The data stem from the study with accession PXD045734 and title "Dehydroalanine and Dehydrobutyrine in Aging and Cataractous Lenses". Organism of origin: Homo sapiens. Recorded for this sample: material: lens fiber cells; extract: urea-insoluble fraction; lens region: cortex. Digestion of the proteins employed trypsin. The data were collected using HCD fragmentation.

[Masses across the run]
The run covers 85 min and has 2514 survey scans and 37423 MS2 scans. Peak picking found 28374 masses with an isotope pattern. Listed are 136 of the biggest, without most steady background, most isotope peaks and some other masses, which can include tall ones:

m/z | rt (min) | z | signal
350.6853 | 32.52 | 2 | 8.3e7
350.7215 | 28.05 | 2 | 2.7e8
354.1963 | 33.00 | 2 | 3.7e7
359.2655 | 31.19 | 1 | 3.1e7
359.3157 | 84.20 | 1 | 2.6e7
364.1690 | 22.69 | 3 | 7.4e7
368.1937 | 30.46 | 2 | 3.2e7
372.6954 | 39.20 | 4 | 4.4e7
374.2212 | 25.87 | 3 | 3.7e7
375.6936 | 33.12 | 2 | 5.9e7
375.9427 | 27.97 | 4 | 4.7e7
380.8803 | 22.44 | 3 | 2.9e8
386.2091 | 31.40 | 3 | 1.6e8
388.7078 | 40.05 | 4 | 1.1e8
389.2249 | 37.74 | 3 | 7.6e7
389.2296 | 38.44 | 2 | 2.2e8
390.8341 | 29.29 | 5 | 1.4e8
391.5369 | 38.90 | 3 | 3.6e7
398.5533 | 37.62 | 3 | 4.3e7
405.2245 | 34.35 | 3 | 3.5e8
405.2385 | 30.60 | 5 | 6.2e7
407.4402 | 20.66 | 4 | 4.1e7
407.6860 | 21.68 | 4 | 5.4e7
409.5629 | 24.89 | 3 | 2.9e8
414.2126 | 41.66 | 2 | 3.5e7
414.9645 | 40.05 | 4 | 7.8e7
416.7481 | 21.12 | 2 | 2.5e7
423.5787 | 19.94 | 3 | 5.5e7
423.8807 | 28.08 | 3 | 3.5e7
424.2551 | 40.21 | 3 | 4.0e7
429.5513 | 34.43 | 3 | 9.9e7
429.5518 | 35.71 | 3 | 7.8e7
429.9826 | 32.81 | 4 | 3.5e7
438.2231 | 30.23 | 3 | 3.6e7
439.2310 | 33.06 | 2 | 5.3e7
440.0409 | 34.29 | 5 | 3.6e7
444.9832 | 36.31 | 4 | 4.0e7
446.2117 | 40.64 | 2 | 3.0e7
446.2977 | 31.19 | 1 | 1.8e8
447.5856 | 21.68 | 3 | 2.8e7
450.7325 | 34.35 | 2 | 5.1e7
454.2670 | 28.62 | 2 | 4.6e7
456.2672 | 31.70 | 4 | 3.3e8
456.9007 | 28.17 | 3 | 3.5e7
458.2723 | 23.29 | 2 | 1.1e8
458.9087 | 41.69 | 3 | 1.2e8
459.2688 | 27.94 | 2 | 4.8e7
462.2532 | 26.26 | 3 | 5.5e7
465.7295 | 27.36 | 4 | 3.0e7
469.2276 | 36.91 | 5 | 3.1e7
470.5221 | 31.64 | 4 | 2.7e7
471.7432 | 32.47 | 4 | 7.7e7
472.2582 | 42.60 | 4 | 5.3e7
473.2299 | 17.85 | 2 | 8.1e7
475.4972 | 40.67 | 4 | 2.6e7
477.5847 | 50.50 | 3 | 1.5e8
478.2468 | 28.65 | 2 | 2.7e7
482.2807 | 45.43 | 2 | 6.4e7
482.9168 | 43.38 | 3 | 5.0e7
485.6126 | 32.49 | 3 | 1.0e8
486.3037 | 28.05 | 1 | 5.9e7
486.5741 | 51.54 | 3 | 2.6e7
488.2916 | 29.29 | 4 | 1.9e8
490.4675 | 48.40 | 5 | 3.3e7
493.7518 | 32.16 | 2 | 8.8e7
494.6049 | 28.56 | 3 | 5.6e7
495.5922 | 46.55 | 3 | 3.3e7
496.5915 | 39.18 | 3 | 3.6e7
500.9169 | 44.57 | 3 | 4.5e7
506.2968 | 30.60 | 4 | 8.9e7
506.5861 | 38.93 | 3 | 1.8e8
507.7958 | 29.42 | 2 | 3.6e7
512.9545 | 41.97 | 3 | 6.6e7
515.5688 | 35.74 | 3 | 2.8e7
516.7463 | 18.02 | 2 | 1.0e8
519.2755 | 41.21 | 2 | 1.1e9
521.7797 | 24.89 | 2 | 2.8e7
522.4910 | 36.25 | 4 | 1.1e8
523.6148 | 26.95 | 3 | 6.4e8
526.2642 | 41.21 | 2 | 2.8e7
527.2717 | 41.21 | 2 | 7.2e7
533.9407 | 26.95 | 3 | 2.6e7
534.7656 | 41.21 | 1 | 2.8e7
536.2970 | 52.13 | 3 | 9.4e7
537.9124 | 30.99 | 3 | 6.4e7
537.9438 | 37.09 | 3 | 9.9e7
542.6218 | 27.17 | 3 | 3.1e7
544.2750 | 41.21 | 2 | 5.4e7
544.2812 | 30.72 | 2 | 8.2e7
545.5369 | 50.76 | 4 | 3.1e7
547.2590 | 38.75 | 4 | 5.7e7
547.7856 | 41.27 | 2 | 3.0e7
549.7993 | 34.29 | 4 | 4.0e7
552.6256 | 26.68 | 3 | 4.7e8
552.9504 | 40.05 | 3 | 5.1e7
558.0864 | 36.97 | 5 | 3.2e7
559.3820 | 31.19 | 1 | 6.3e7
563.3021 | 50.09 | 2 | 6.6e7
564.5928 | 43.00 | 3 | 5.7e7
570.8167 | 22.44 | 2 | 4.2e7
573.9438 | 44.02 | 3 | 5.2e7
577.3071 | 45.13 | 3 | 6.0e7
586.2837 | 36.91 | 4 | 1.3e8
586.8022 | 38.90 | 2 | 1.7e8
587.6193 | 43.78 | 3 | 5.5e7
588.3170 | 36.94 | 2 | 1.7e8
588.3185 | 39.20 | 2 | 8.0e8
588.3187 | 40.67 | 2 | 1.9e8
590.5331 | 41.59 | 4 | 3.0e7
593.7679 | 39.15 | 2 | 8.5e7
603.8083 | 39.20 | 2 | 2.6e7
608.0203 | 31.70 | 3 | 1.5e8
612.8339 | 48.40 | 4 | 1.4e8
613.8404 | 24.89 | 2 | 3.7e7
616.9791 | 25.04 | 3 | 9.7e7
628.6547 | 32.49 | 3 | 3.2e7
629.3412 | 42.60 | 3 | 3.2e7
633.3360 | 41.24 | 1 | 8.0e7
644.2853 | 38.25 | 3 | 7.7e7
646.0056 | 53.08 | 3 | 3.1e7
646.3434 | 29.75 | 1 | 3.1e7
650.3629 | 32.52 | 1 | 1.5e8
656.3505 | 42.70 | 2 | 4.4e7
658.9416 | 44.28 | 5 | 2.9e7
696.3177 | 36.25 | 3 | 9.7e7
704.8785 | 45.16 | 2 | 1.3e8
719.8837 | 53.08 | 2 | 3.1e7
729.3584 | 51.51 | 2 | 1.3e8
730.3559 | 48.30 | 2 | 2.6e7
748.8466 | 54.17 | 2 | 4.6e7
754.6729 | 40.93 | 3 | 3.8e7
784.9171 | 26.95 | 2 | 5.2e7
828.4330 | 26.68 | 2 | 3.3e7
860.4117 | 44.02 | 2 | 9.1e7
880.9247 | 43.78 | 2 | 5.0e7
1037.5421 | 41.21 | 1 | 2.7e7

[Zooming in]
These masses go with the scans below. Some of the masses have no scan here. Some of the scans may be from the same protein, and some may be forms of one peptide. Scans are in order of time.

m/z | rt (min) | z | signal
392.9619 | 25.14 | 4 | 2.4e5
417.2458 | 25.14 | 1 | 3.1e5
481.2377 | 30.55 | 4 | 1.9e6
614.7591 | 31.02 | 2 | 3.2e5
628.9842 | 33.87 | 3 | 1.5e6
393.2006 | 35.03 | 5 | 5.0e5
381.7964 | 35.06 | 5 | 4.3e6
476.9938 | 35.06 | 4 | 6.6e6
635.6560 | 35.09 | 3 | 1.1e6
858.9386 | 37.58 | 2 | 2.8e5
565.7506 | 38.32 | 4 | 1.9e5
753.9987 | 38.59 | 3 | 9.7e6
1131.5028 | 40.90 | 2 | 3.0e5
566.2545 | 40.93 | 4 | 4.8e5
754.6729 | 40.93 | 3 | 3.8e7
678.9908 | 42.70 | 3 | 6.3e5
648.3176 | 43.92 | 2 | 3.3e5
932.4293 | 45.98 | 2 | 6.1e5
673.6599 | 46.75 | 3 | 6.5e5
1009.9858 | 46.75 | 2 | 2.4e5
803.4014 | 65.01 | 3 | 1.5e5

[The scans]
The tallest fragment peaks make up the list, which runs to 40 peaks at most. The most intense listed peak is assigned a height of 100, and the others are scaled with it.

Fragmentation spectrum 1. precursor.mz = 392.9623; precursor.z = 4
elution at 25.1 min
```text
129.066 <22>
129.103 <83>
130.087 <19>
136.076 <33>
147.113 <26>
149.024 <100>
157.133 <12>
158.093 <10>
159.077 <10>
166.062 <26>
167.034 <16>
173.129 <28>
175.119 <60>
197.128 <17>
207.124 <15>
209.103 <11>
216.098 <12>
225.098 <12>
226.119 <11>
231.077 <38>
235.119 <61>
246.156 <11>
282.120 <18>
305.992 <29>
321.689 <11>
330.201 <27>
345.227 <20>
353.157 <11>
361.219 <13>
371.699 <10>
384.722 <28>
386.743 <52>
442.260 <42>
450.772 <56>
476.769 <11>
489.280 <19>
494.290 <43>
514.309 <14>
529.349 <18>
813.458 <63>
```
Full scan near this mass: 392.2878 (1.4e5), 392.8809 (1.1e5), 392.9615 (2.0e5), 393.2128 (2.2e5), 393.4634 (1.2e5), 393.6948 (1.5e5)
Best hit: GSHAQTSQIQSIRR
Estimated probability: 99%
Protein: Beta-crystallin A3 (CRYBA1, P05813)
Peak identities: 175.119 y1, 330.201 y5²⁺, 386.743 y6²⁺, 450.772 y7²⁺, 494.290 y8²⁺, 282.120 b3, 353.157 b4, 158.093 y1-NH3, 514.309 y4-NH3, 321.689 y5-NH3²⁺, 442.260 y7-NH3²⁺

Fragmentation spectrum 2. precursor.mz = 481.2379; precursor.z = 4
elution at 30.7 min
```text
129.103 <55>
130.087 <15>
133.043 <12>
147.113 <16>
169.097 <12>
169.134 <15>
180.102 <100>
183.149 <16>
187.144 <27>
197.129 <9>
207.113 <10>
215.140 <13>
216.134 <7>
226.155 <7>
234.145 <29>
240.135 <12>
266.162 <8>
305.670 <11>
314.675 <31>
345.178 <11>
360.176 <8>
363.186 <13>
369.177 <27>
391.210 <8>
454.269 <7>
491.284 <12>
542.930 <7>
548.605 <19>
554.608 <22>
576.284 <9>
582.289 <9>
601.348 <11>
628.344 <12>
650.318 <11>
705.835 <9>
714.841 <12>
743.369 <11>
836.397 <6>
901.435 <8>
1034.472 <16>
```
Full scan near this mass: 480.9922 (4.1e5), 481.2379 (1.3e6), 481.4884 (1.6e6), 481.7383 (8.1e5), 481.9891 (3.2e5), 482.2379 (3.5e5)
Best hit: LM(ox)SFRPIC(cam)SAN(deam)HKESK
Estimated probability: 75%
Also possible: LMSFRP(ox)IC(cam)SAN(deam)HKESK (prob. 20%)
Positional isomers that this scan does not fully resolve.
Protein: Beta-crystallin A3 (CRYBA1, P05813)
Peak identities (best match): 147.113 y1, 234.145 y2, 363.186 y3, 491.284 y4, 628.344 y5, 314.675 y5²⁺, 743.369 y6, 901.435 y8, 554.608 y14³⁺, 129.103 y1-H2O, 130.087 y1-NH3, 216.134 y2-H2O, 345.178 y3-H2O, 305.670 y5-H2O²⁺, 197.129 b2-CH4SO, 391.210 int SFR, 133.043 Imm-C(cam)

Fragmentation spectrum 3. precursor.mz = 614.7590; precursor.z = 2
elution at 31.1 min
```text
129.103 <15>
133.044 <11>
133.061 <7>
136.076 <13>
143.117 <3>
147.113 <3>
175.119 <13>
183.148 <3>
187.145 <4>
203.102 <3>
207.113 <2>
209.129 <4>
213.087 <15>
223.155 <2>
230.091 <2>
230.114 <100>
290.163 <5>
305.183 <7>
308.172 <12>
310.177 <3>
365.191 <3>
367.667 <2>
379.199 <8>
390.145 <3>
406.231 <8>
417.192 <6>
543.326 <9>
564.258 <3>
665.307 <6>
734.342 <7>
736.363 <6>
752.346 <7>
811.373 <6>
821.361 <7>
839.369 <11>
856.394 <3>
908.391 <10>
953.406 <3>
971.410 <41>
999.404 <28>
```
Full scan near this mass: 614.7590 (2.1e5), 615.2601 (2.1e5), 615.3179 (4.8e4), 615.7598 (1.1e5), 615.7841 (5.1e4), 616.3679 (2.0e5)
Best hit: RMEFTSSC(cam)PN
Estimated probability: 99%
Protein: Beta-crystallin A3 (CRYBA1, P05813)
Peak identities: 133.061 y1, 230.114 y2, 390.145 y3, 417.192 b3, 564.258 b4, 665.307 b5, 752.346 b6, 839.369 b7, 999.404 b8, 213.087 y2-NH3, 367.667 b6-H2O²⁺, 821.361 b7-H2O, 811.373 a7, 971.410 a8, 133.044 Imm-C(cam)

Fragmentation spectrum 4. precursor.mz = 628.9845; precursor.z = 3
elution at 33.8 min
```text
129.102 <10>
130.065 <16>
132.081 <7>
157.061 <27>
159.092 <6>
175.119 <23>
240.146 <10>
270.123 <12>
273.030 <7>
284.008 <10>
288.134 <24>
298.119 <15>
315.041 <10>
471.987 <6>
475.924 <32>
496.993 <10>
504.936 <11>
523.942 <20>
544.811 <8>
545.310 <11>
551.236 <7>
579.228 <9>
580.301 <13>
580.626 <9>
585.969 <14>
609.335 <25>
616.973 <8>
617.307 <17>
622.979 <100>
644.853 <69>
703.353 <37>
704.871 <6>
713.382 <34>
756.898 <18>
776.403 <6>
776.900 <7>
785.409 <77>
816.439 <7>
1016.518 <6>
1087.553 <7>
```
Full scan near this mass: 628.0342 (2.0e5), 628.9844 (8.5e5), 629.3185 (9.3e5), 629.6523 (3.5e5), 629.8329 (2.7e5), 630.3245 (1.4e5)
Best hit: EWGSHAQ(deam)TSQIQSIRR
Estimated probability: 45%
Also possible: EWGSHAQTSQIQ(deam)SIRR (prob. 20%); EWGSHAQTSQ(deam)IQSIRR (prob. 20%)
Positional isomers that this scan does not fully resolve.
Protein: Beta-crystallin A3 (CRYBA1, P05813)
Peak identities (best match): 175.119 y1, 544.811 y9²⁺, 609.335 y10²⁺, 644.853 y11²⁺, 713.382 y12²⁺, 756.898 y13²⁺, 504.936 y13³⁺, 785.409 y14²⁺, 523.942 y14³⁺, 585.969 y15³⁺, 704.871 y12-NH3²⁺, 776.403 y14-H2O²⁺, 776.900 y14-NH3²⁺, 298.119 b2-H2O, 579.228 b5-H2O, 288.134 a2, 622.979 p-H2O³⁺, 159.092 Imm-W, 545.310 y9²⁺ iso1

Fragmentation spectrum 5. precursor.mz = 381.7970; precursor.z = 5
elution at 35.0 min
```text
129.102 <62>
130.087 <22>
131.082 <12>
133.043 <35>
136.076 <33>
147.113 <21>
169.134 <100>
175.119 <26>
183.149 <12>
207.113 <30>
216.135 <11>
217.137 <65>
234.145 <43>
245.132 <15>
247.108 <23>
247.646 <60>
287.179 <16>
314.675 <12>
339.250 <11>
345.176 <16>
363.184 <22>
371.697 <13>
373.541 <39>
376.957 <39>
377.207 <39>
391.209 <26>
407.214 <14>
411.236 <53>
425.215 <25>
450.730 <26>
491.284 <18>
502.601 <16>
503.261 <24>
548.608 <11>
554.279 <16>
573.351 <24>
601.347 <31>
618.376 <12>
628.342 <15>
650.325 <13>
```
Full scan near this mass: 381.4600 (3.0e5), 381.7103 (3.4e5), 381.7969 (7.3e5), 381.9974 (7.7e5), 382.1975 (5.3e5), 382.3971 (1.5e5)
Best hit: LMSFRPIC(cam)SANHKESK
Estimated probability: 99%
Protein: Beta-crystallin A3 (CRYBA1, P05813)
Peak identities: 147.113 y1, 234.145 y2, 363.184 y3, 491.284 y4, 628.342 y5, 314.675 y5²⁺, 371.697 y6²⁺, 407.214 y7²⁺, 450.730 y8²⁺, 554.279 y14³⁺, 245.132 b2, 129.102 y1-H2O, 130.087 y1-NH3, 216.135 y2-H2O, 345.176 y3-H2O, 217.137 a2, 391.209 int SFR, 133.043 Imm-C(cam)

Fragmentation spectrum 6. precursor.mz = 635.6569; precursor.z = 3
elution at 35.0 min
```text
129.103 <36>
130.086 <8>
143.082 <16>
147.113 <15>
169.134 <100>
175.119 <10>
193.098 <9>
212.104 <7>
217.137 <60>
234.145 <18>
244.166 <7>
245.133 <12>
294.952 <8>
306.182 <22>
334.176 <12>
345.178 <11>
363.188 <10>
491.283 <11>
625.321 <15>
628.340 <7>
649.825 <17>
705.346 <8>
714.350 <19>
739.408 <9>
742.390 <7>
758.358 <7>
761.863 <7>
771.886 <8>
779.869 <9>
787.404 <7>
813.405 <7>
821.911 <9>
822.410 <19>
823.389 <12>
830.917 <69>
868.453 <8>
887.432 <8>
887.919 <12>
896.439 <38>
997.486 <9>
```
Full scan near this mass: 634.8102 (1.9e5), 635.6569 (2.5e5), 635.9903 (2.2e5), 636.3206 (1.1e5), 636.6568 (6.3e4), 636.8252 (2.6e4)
The same neutral mass as scan 5, at another charge and at about the same time. The peaks in common include scan 5's b2, y1, y2, y3, y4 and y5.
Best hit: LMSFRPIC(cam)SANHKESK
Estimated probability: 99%
Protein: Beta-crystallin A3 (CRYBA1, P05813)
Peak identities: 147.113 y1, 234.145 y2, 363.188 y3, 491.283 y4, 628.340 y5, 742.390 y6, 787.404 y13²⁺, 830.917 y14²⁺, 896.439 y15²⁺, 245.133 b2, 771.886 b13²⁺, 129.103 y1-H2O, 130.086 y1-NH3, 345.178 y3-H2O, 705.346 y12-NH3²⁺, 821.911 y14-H2O²⁺, 822.410 y14-NH3²⁺, 887.432 y15-H2O²⁺, 887.919 y15-NH3²⁺, 217.137 a2

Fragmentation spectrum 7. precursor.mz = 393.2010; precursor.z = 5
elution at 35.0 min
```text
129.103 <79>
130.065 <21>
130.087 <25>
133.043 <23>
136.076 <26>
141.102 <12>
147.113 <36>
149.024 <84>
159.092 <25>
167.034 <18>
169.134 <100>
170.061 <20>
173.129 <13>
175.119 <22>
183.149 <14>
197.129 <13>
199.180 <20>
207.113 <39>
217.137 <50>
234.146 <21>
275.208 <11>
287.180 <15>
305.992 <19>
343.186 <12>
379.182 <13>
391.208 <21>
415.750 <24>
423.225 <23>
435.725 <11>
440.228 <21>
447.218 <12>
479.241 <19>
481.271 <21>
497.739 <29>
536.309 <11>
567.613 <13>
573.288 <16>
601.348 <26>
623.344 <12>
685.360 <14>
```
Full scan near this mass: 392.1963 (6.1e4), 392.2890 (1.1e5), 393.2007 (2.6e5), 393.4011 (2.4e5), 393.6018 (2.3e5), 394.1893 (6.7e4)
Best hit: LMSFRPIC(cam)SANH(cam)KESK
Estimated probability: 20%
Also possible: LMSFRPIC(cam)SANHK(cam)ESK (prob. 15%); LMSFRPIC(cam)SANHKE(cam)SK (prob. 5%)
Positional isomers that this scan does not fully resolve.
Protein: Beta-crystallin A3 (CRYBA1, P05813), if the peptide is right
Peak identities (best match): 147.113 y1, 234.146 y2, 685.360 y5, 343.186 y5²⁺, 435.725 y7²⁺, 573.288 y14³⁺, 129.103 y1-H2O, 130.087 y1-NH3, 217.137 a2, 391.208 int SFR, 133.043 Imm-C(cam)

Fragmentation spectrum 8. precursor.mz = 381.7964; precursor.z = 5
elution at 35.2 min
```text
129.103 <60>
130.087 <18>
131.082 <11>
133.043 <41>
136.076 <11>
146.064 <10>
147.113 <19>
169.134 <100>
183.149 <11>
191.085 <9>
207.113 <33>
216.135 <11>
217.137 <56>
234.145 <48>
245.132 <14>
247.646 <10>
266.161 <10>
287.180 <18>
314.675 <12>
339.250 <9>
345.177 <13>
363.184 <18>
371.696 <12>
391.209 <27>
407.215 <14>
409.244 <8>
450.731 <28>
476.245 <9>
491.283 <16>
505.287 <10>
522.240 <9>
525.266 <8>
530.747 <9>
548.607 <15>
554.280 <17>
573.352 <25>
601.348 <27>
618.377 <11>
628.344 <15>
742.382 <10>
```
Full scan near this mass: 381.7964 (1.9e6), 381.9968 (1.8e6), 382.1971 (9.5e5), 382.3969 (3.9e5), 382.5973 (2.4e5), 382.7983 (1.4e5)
Same precursor as scan 5 and at about the same time. Recurring here: that scan's y3, y4, y5, y5²⁺, y6²⁺, y7²⁺, y8²⁺ and y14³⁺.
Best hit: LMSFRPIC(cam)SANHKESK
Estimated probability: 99%
Protein: Beta-crystallin A3 (CRYBA1, P05813)
Peak identities: 147.113 y1, 234.145 y2, 363.184 y3, 491.283 y4, 628.344 y5, 314.675 y5²⁺, 742.382 y6, 371.696 y6²⁺, 407.215 y7²⁺, 450.731 y8²⁺, 530.747 y9²⁺, 476.245 y12³⁺, 525.266 y13³⁺, 554.280 y14³⁺, 245.132 b2, 129.103 y1-H2O, 130.087 y1-NH3, 216.135 y2-H2O, 345.177 y3-H2O, 217.137 a2, 266.161 int HK, 391.209 int SFR, 133.043 Imm-C(cam)

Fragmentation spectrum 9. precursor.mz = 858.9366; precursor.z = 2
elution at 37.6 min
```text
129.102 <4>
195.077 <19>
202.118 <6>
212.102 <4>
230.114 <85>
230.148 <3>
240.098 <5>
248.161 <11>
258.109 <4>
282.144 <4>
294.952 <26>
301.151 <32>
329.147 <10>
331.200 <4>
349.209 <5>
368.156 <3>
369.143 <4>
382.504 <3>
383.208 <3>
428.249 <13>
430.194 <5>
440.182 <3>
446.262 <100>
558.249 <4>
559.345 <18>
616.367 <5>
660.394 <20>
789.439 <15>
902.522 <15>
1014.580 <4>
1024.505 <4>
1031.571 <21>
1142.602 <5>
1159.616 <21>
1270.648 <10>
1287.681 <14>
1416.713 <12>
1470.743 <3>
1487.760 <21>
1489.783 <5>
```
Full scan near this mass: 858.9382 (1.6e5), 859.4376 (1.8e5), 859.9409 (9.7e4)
Best hit: TQAEQQELETLPTTK
Estimated probability: 99%
Protein: Beta-crystallin A3 (CRYBA1, P05813)
Peak identities: 248.161 y2, 349.209 y3, 446.262 y4, 559.345 y5, 660.394 y6, 789.439 y7, 902.522 y8, 1031.571 y9, 1159.616 y10, 1287.681 y11, 1416.713 y12, 1487.760 y13, 230.114 b2, 301.151 b3, 430.194 b4, 558.249 b5, 129.102 y1-H2O, 230.148 y2-H2O, 331.200 y3-H2O, 428.249 y4-H2O, 1142.602 y10-NH3, 1270.648 y11-NH3, 1470.743 y13-NH3, 212.102 b2-H2O, 202.118 a2, 240.098 int EQ-H2O, 258.109 int EQ, 329.147 int QAE

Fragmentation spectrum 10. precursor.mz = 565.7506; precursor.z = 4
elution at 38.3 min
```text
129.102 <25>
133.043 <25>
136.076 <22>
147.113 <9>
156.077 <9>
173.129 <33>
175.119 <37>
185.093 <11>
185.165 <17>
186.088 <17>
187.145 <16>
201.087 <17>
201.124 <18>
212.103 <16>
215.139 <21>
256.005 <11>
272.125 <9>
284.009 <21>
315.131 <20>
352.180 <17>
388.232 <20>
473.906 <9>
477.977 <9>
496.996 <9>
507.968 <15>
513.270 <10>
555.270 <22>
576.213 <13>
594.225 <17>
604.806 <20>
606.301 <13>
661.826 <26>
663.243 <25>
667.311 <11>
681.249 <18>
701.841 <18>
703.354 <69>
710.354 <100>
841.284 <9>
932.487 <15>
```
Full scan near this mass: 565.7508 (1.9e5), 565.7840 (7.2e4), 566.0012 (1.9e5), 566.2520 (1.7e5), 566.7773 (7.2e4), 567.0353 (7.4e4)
Best hit: M(ox)E(-h2o)FTSSC(cam)PNVSERSFDNVR
Estimated probability: 20%
Also possible: M(ox)EFTS(-h2o)SC(cam)PNVSERSFDNVR (prob. 10%); M(ox)EFT(-h2o)SSC(cam)PNVSERSFDNVR (prob. 5%); M(ox)EFTSS(-h2o)C(cam)PNVSERSFDNVR (prob. 5%)
Positional isomers that this scan does not fully resolve.
Protein: Beta-crystallin A3 (CRYBA1, P05813), if the peptide is right
Peak identities (best match): 175.119 y1, 388.232 y3, 555.270 y9²⁺, 604.806 y10²⁺, 661.826 y11²⁺, 710.354 y12²⁺, 473.906 y12³⁺, 594.225 b5, 681.249 b6, 841.284 b7, 701.841 y12-NH3²⁺, 576.213 b5-H2O, 663.243 b6-H2O, 212.103 int PN, 133.043 Imm-C(cam)

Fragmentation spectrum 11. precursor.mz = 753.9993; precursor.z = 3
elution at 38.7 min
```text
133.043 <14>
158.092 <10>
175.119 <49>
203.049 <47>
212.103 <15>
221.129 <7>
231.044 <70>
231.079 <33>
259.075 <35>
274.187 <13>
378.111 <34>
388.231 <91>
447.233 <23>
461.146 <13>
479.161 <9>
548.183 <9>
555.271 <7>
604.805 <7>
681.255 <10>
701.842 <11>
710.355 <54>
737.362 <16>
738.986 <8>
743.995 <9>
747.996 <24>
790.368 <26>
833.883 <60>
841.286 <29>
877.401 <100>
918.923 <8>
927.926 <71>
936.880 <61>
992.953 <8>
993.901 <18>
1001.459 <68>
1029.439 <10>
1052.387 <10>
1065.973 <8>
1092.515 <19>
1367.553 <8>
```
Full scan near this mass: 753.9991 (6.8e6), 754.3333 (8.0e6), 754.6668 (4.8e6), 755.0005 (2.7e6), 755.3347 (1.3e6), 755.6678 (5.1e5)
Best hit: M(ox)E(-h2o)FTSSC(cam)PNVSERSFDNVR
Estimated probability: 90%
Protein: Beta-crystallin A3 (CRYBA1, P05813)
Peak identities: 175.119 y1, 274.187 y2, 388.231 y3, 737.362 y6, 447.233 y7²⁺, 555.271 y9²⁺, 604.805 y10²⁺, 710.355 y12²⁺, 790.368 y13²⁺, 833.883 y14²⁺, 877.401 y15²⁺, 927.926 y16²⁺, 1001.459 y17²⁺, 259.075 b2, 681.255 b6, 841.286 b7, 1052.387 b9, 936.880 b16²⁺, 993.901 b17²⁺, 158.092 y1-NH3, 1092.515 y9-NH3, 701.842 y12-NH3²⁺, 918.923 y16-H2O²⁺, 992.953 y17-NH3²⁺, 231.079 a2, 747.996 p-H2O³⁺, 212.103 int PN, 133.043 Imm-C(cam)

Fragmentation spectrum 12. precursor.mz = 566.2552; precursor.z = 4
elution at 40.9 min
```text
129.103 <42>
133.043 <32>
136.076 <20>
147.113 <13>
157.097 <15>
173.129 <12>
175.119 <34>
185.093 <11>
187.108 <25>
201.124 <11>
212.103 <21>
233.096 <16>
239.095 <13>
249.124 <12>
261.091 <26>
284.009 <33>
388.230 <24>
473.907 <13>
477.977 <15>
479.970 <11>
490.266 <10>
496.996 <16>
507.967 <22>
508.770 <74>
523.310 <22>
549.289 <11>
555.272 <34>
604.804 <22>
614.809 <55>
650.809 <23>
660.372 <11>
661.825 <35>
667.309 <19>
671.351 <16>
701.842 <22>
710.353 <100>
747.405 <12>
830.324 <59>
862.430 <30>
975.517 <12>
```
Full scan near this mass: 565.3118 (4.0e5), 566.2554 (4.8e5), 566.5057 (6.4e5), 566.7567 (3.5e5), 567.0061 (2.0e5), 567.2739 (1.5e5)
Relative to scan 11, the neutral mass is about 2.02 Da heavier. Shared peaks include that scan's y1, y3, y9²⁺, y10²⁺ and y12²⁺. Shifted by that mass: scan 11's b2 to 261.091.
Best hit: MEFTSSC(cam)PNVSERSFDNVR
Estimated probability: 90%
Protein: Beta-crystallin A3 (CRYBA1, P05813)
Peak identities: 175.119 y1, 388.230 y3, 555.272 y9²⁺, 604.804 y10²⁺, 661.825 y11²⁺, 710.353 y12²⁺, 473.907 y12³⁺, 261.091 b2, 701.842 y12-NH3²⁺, 233.096 a2, 133.043 Imm-C(cam)

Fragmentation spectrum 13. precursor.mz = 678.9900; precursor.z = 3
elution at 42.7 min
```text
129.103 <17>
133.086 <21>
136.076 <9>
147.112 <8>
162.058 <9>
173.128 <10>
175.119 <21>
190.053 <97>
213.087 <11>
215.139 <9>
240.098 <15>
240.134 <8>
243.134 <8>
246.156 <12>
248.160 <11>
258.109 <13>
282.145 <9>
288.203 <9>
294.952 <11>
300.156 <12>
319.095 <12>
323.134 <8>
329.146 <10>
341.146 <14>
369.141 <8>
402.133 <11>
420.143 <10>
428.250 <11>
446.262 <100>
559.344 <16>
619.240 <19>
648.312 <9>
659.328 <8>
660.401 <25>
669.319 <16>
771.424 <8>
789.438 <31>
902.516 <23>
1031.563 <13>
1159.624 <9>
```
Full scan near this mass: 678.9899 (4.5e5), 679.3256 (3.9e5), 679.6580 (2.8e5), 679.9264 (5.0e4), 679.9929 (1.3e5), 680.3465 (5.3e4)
Compared with scan 9, the neutral mass is about 318.09 Da heavier. The peaks in common include that scan's y2, y4, y5, y6, y7, y8, y9 and y10. Moved by the same mass: that scan's b3 to 619.240 (b5 here).
Best hit: (ac)-M(ox)ETQAEQQELETLPTTK
Estimated probability: 99%
Protein: Beta-crystallin A3 (CRYBA1, P05813)
Peak identities: 147.112 y1, 248.160 y2, 446.262 y4, 559.344 y5, 660.401 y6, 789.438 y7, 902.516 y8, 1031.563 y9, 1159.624 y10, 190.053 b1, 319.095 b2, 420.143 b3, 619.240 b5, 129.103 y1-H2O, 428.250 y4-H2O, 771.424 y7-H2O, 402.133 b3-H2O, 162.058 a1, 215.139 int TL, 240.098 int EQ-H2O, 243.134 int EL, 258.109 int EQ, 282.145 int PTT-H2O, 300.156 int PTT, 329.146 int QAE

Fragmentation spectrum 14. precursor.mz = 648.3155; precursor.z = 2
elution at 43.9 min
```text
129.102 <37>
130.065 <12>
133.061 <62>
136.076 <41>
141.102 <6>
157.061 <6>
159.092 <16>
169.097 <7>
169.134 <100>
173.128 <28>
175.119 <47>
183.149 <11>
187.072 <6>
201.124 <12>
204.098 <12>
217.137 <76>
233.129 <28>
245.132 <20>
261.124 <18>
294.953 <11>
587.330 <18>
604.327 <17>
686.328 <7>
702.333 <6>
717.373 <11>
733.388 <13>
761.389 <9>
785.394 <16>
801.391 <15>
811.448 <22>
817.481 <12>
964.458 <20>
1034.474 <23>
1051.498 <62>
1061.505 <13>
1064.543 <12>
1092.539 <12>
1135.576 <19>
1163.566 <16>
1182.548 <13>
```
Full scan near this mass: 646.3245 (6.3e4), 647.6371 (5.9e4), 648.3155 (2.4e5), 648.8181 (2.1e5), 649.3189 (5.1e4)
Best hit: LMSFRPIC(cam)SAN
Estimated probability: 99%
Protein: Beta-crystallin A3 (CRYBA1, P05813)
Peak identities: 133.061 y1, 204.098 y2, 964.458 y8, 1051.498 y9, 1182.548 y10, 245.132 b2, 1092.539 b9, 1163.566 b10, 187.072 y2-NH3, 1034.474 y9-NH3, 217.137 a2, 1064.543 a9, 1135.576 a10

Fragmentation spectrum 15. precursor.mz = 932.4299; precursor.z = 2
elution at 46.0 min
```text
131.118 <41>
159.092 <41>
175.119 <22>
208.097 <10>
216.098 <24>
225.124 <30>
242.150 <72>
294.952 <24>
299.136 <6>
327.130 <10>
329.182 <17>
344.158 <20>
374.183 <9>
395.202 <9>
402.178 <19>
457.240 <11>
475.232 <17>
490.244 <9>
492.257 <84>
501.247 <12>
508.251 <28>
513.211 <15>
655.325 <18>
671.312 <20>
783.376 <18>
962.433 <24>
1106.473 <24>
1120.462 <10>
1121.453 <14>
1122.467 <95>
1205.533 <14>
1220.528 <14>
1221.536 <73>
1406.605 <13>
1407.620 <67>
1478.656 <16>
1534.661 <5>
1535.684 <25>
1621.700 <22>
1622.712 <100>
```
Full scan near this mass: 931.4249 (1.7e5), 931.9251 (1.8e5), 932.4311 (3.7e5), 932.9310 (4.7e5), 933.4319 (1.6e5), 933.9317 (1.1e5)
Best hit: unidentified

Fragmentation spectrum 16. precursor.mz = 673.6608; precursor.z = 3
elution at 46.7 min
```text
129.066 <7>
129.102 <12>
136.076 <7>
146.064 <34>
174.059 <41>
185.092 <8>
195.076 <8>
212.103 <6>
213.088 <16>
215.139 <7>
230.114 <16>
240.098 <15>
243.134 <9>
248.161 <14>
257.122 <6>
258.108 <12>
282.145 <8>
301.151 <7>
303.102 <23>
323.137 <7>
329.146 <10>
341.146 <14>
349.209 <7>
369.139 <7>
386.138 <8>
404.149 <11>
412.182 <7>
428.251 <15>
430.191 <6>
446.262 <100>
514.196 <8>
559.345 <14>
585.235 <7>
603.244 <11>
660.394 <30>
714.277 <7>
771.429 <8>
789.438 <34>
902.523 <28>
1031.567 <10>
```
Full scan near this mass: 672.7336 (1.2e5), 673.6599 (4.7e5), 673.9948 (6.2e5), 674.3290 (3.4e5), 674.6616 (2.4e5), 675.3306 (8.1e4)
Relative to scan 13, this peptide measures about 15.99 Da lighter. The peaks in common include that scan's y2, y4, y5, y6, y7, y8 and y9. Moved by the same mass: that scan's b2 to 303.102, b3 to 404.149, b5 to 603.244.
Best hit: (ac)-METQAEQQELETLPTTK
Estimated probability: 99%
Protein: Beta-crystallin A3 (CRYBA1, P05813)
Peak identities: 248.161 y2, 349.209 y3, 446.262 y4, 559.345 y5, 660.394 y6, 789.438 y7, 902.523 y8, 1031.567 y9, 174.059 b1, 303.102 b2, 404.149 b3, 603.244 b5, 129.102 y1-H2O, 428.251 y4-H2O, 771.429 y7-H2O, 386.138 b3-H2O, 514.196 b4-H2O, 585.235 b5-H2O, 714.277 b6-H2O, 146.064 a1, 212.103 int TQ-H2O, 215.139 int TL, 230.114 int TQ, 240.098 int EQ-H2O, 243.134 int EL, 258.108 int EQ, 301.151 int TQA, 329.146 int QAE, 430.191 int ETQA

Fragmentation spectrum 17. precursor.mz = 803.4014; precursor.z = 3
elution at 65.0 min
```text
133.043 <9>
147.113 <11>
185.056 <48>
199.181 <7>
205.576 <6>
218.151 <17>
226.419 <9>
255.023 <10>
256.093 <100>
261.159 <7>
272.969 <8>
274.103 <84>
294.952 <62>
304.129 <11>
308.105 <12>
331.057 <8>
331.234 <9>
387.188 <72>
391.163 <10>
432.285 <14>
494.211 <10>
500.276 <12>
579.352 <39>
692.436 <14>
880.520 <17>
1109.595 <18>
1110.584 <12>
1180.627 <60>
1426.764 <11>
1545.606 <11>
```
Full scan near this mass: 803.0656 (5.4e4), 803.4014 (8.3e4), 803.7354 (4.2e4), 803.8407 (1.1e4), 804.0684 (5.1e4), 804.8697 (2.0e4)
Best hit: DSALLFSSC(cam)FVANDSTLFTLAK picked at isotope +1
Estimated probability: 99%
Protein: 5-aminolevulinate synthase, erythroid-specific, mitochondrial (ALAS2, P22557)
Peak identities: 147.113 y1, 218.151 y2, 331.234 y3, 432.285 y4, 579.352 y5, 692.436 y6, 880.520 y8, 1109.595 y10, 1180.627 y11, 1426.764 y13, 274.103 b3, 387.188 b4, 500.276 b5, 185.056 b2-H2O, 256.093 b3-H2O, 261.159 int LF, 308.105 int C(cam)F, 494.211 int SC(cam)FV, 133.043 Imm-C(cam)

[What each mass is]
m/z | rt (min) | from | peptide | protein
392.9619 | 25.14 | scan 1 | GSHAQTSQIQSIRR | CRYBA1
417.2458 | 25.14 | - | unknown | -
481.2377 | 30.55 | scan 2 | LM(ox)SFRPIC(cam)SAN(deam)HKESK (site uncertain) | CRYBA1
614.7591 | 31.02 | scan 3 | RMEFTSSC(cam)PN | CRYBA1
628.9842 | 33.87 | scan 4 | EWGSHAQ(deam)TSQIQSIRR (site uncertain) | CRYBA1
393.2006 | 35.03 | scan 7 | LMSFRPIC(cam)SANH(cam)KESK (only a guess) | CRYBA1, if the peptide is right
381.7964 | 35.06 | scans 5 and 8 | LMSFRPIC(cam)SANHKESK | CRYBA1
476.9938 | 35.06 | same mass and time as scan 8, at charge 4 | LMSFRPIC(cam)SANHKESK | CRYBA1
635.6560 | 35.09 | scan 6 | LMSFRPIC(cam)SANHKESK | CRYBA1
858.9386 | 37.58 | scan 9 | TQAEQQELETLPTTK | CRYBA1
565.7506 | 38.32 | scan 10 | M(ox)E(-h2o)FTSSC(cam)PNVSERSFDNVR (only a guess) | CRYBA1, if the peptide is right
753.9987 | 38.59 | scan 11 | M(ox)E(-h2o)FTSSC(cam)PNVSERSFDNVR | CRYBA1
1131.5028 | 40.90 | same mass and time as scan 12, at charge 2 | MEFTSSC(cam)PNVSERSFDNVR | CRYBA1
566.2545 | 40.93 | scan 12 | MEFTSSC(cam)PNVSERSFDNVR | CRYBA1
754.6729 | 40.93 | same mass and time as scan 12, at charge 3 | MEFTSSC(cam)PNVSERSFDNVR | CRYBA1
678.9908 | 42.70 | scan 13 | (ac)-M(ox)ETQAEQQELETLPTTK | CRYBA1
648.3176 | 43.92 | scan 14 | LMSFRPIC(cam)SAN | CRYBA1
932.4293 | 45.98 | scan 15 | unknown | -
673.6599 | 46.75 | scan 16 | (ac)-METQAEQQELETLPTTK | CRYBA1
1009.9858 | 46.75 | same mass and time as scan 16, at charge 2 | (ac)-METQAEQQELETLPTTK | CRYBA1
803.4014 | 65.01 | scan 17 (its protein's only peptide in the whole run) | DSALLFSSC(cam)FVANDSTLFTLAK picked at isotope +1 | ALAS2 (rests on one peptide)

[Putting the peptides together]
- Scans 1, 2, 3, 4, 5, 6, 8, 9, 11, 12, 13, 14 and 16: 8 peptides of Beta-crystallin A3 (CRYBA1, P05813). These scans cover residues 1-17, 45-64, 110-125 and 197-212 of its 215 residues. Scans 7 and 10 may belong here too.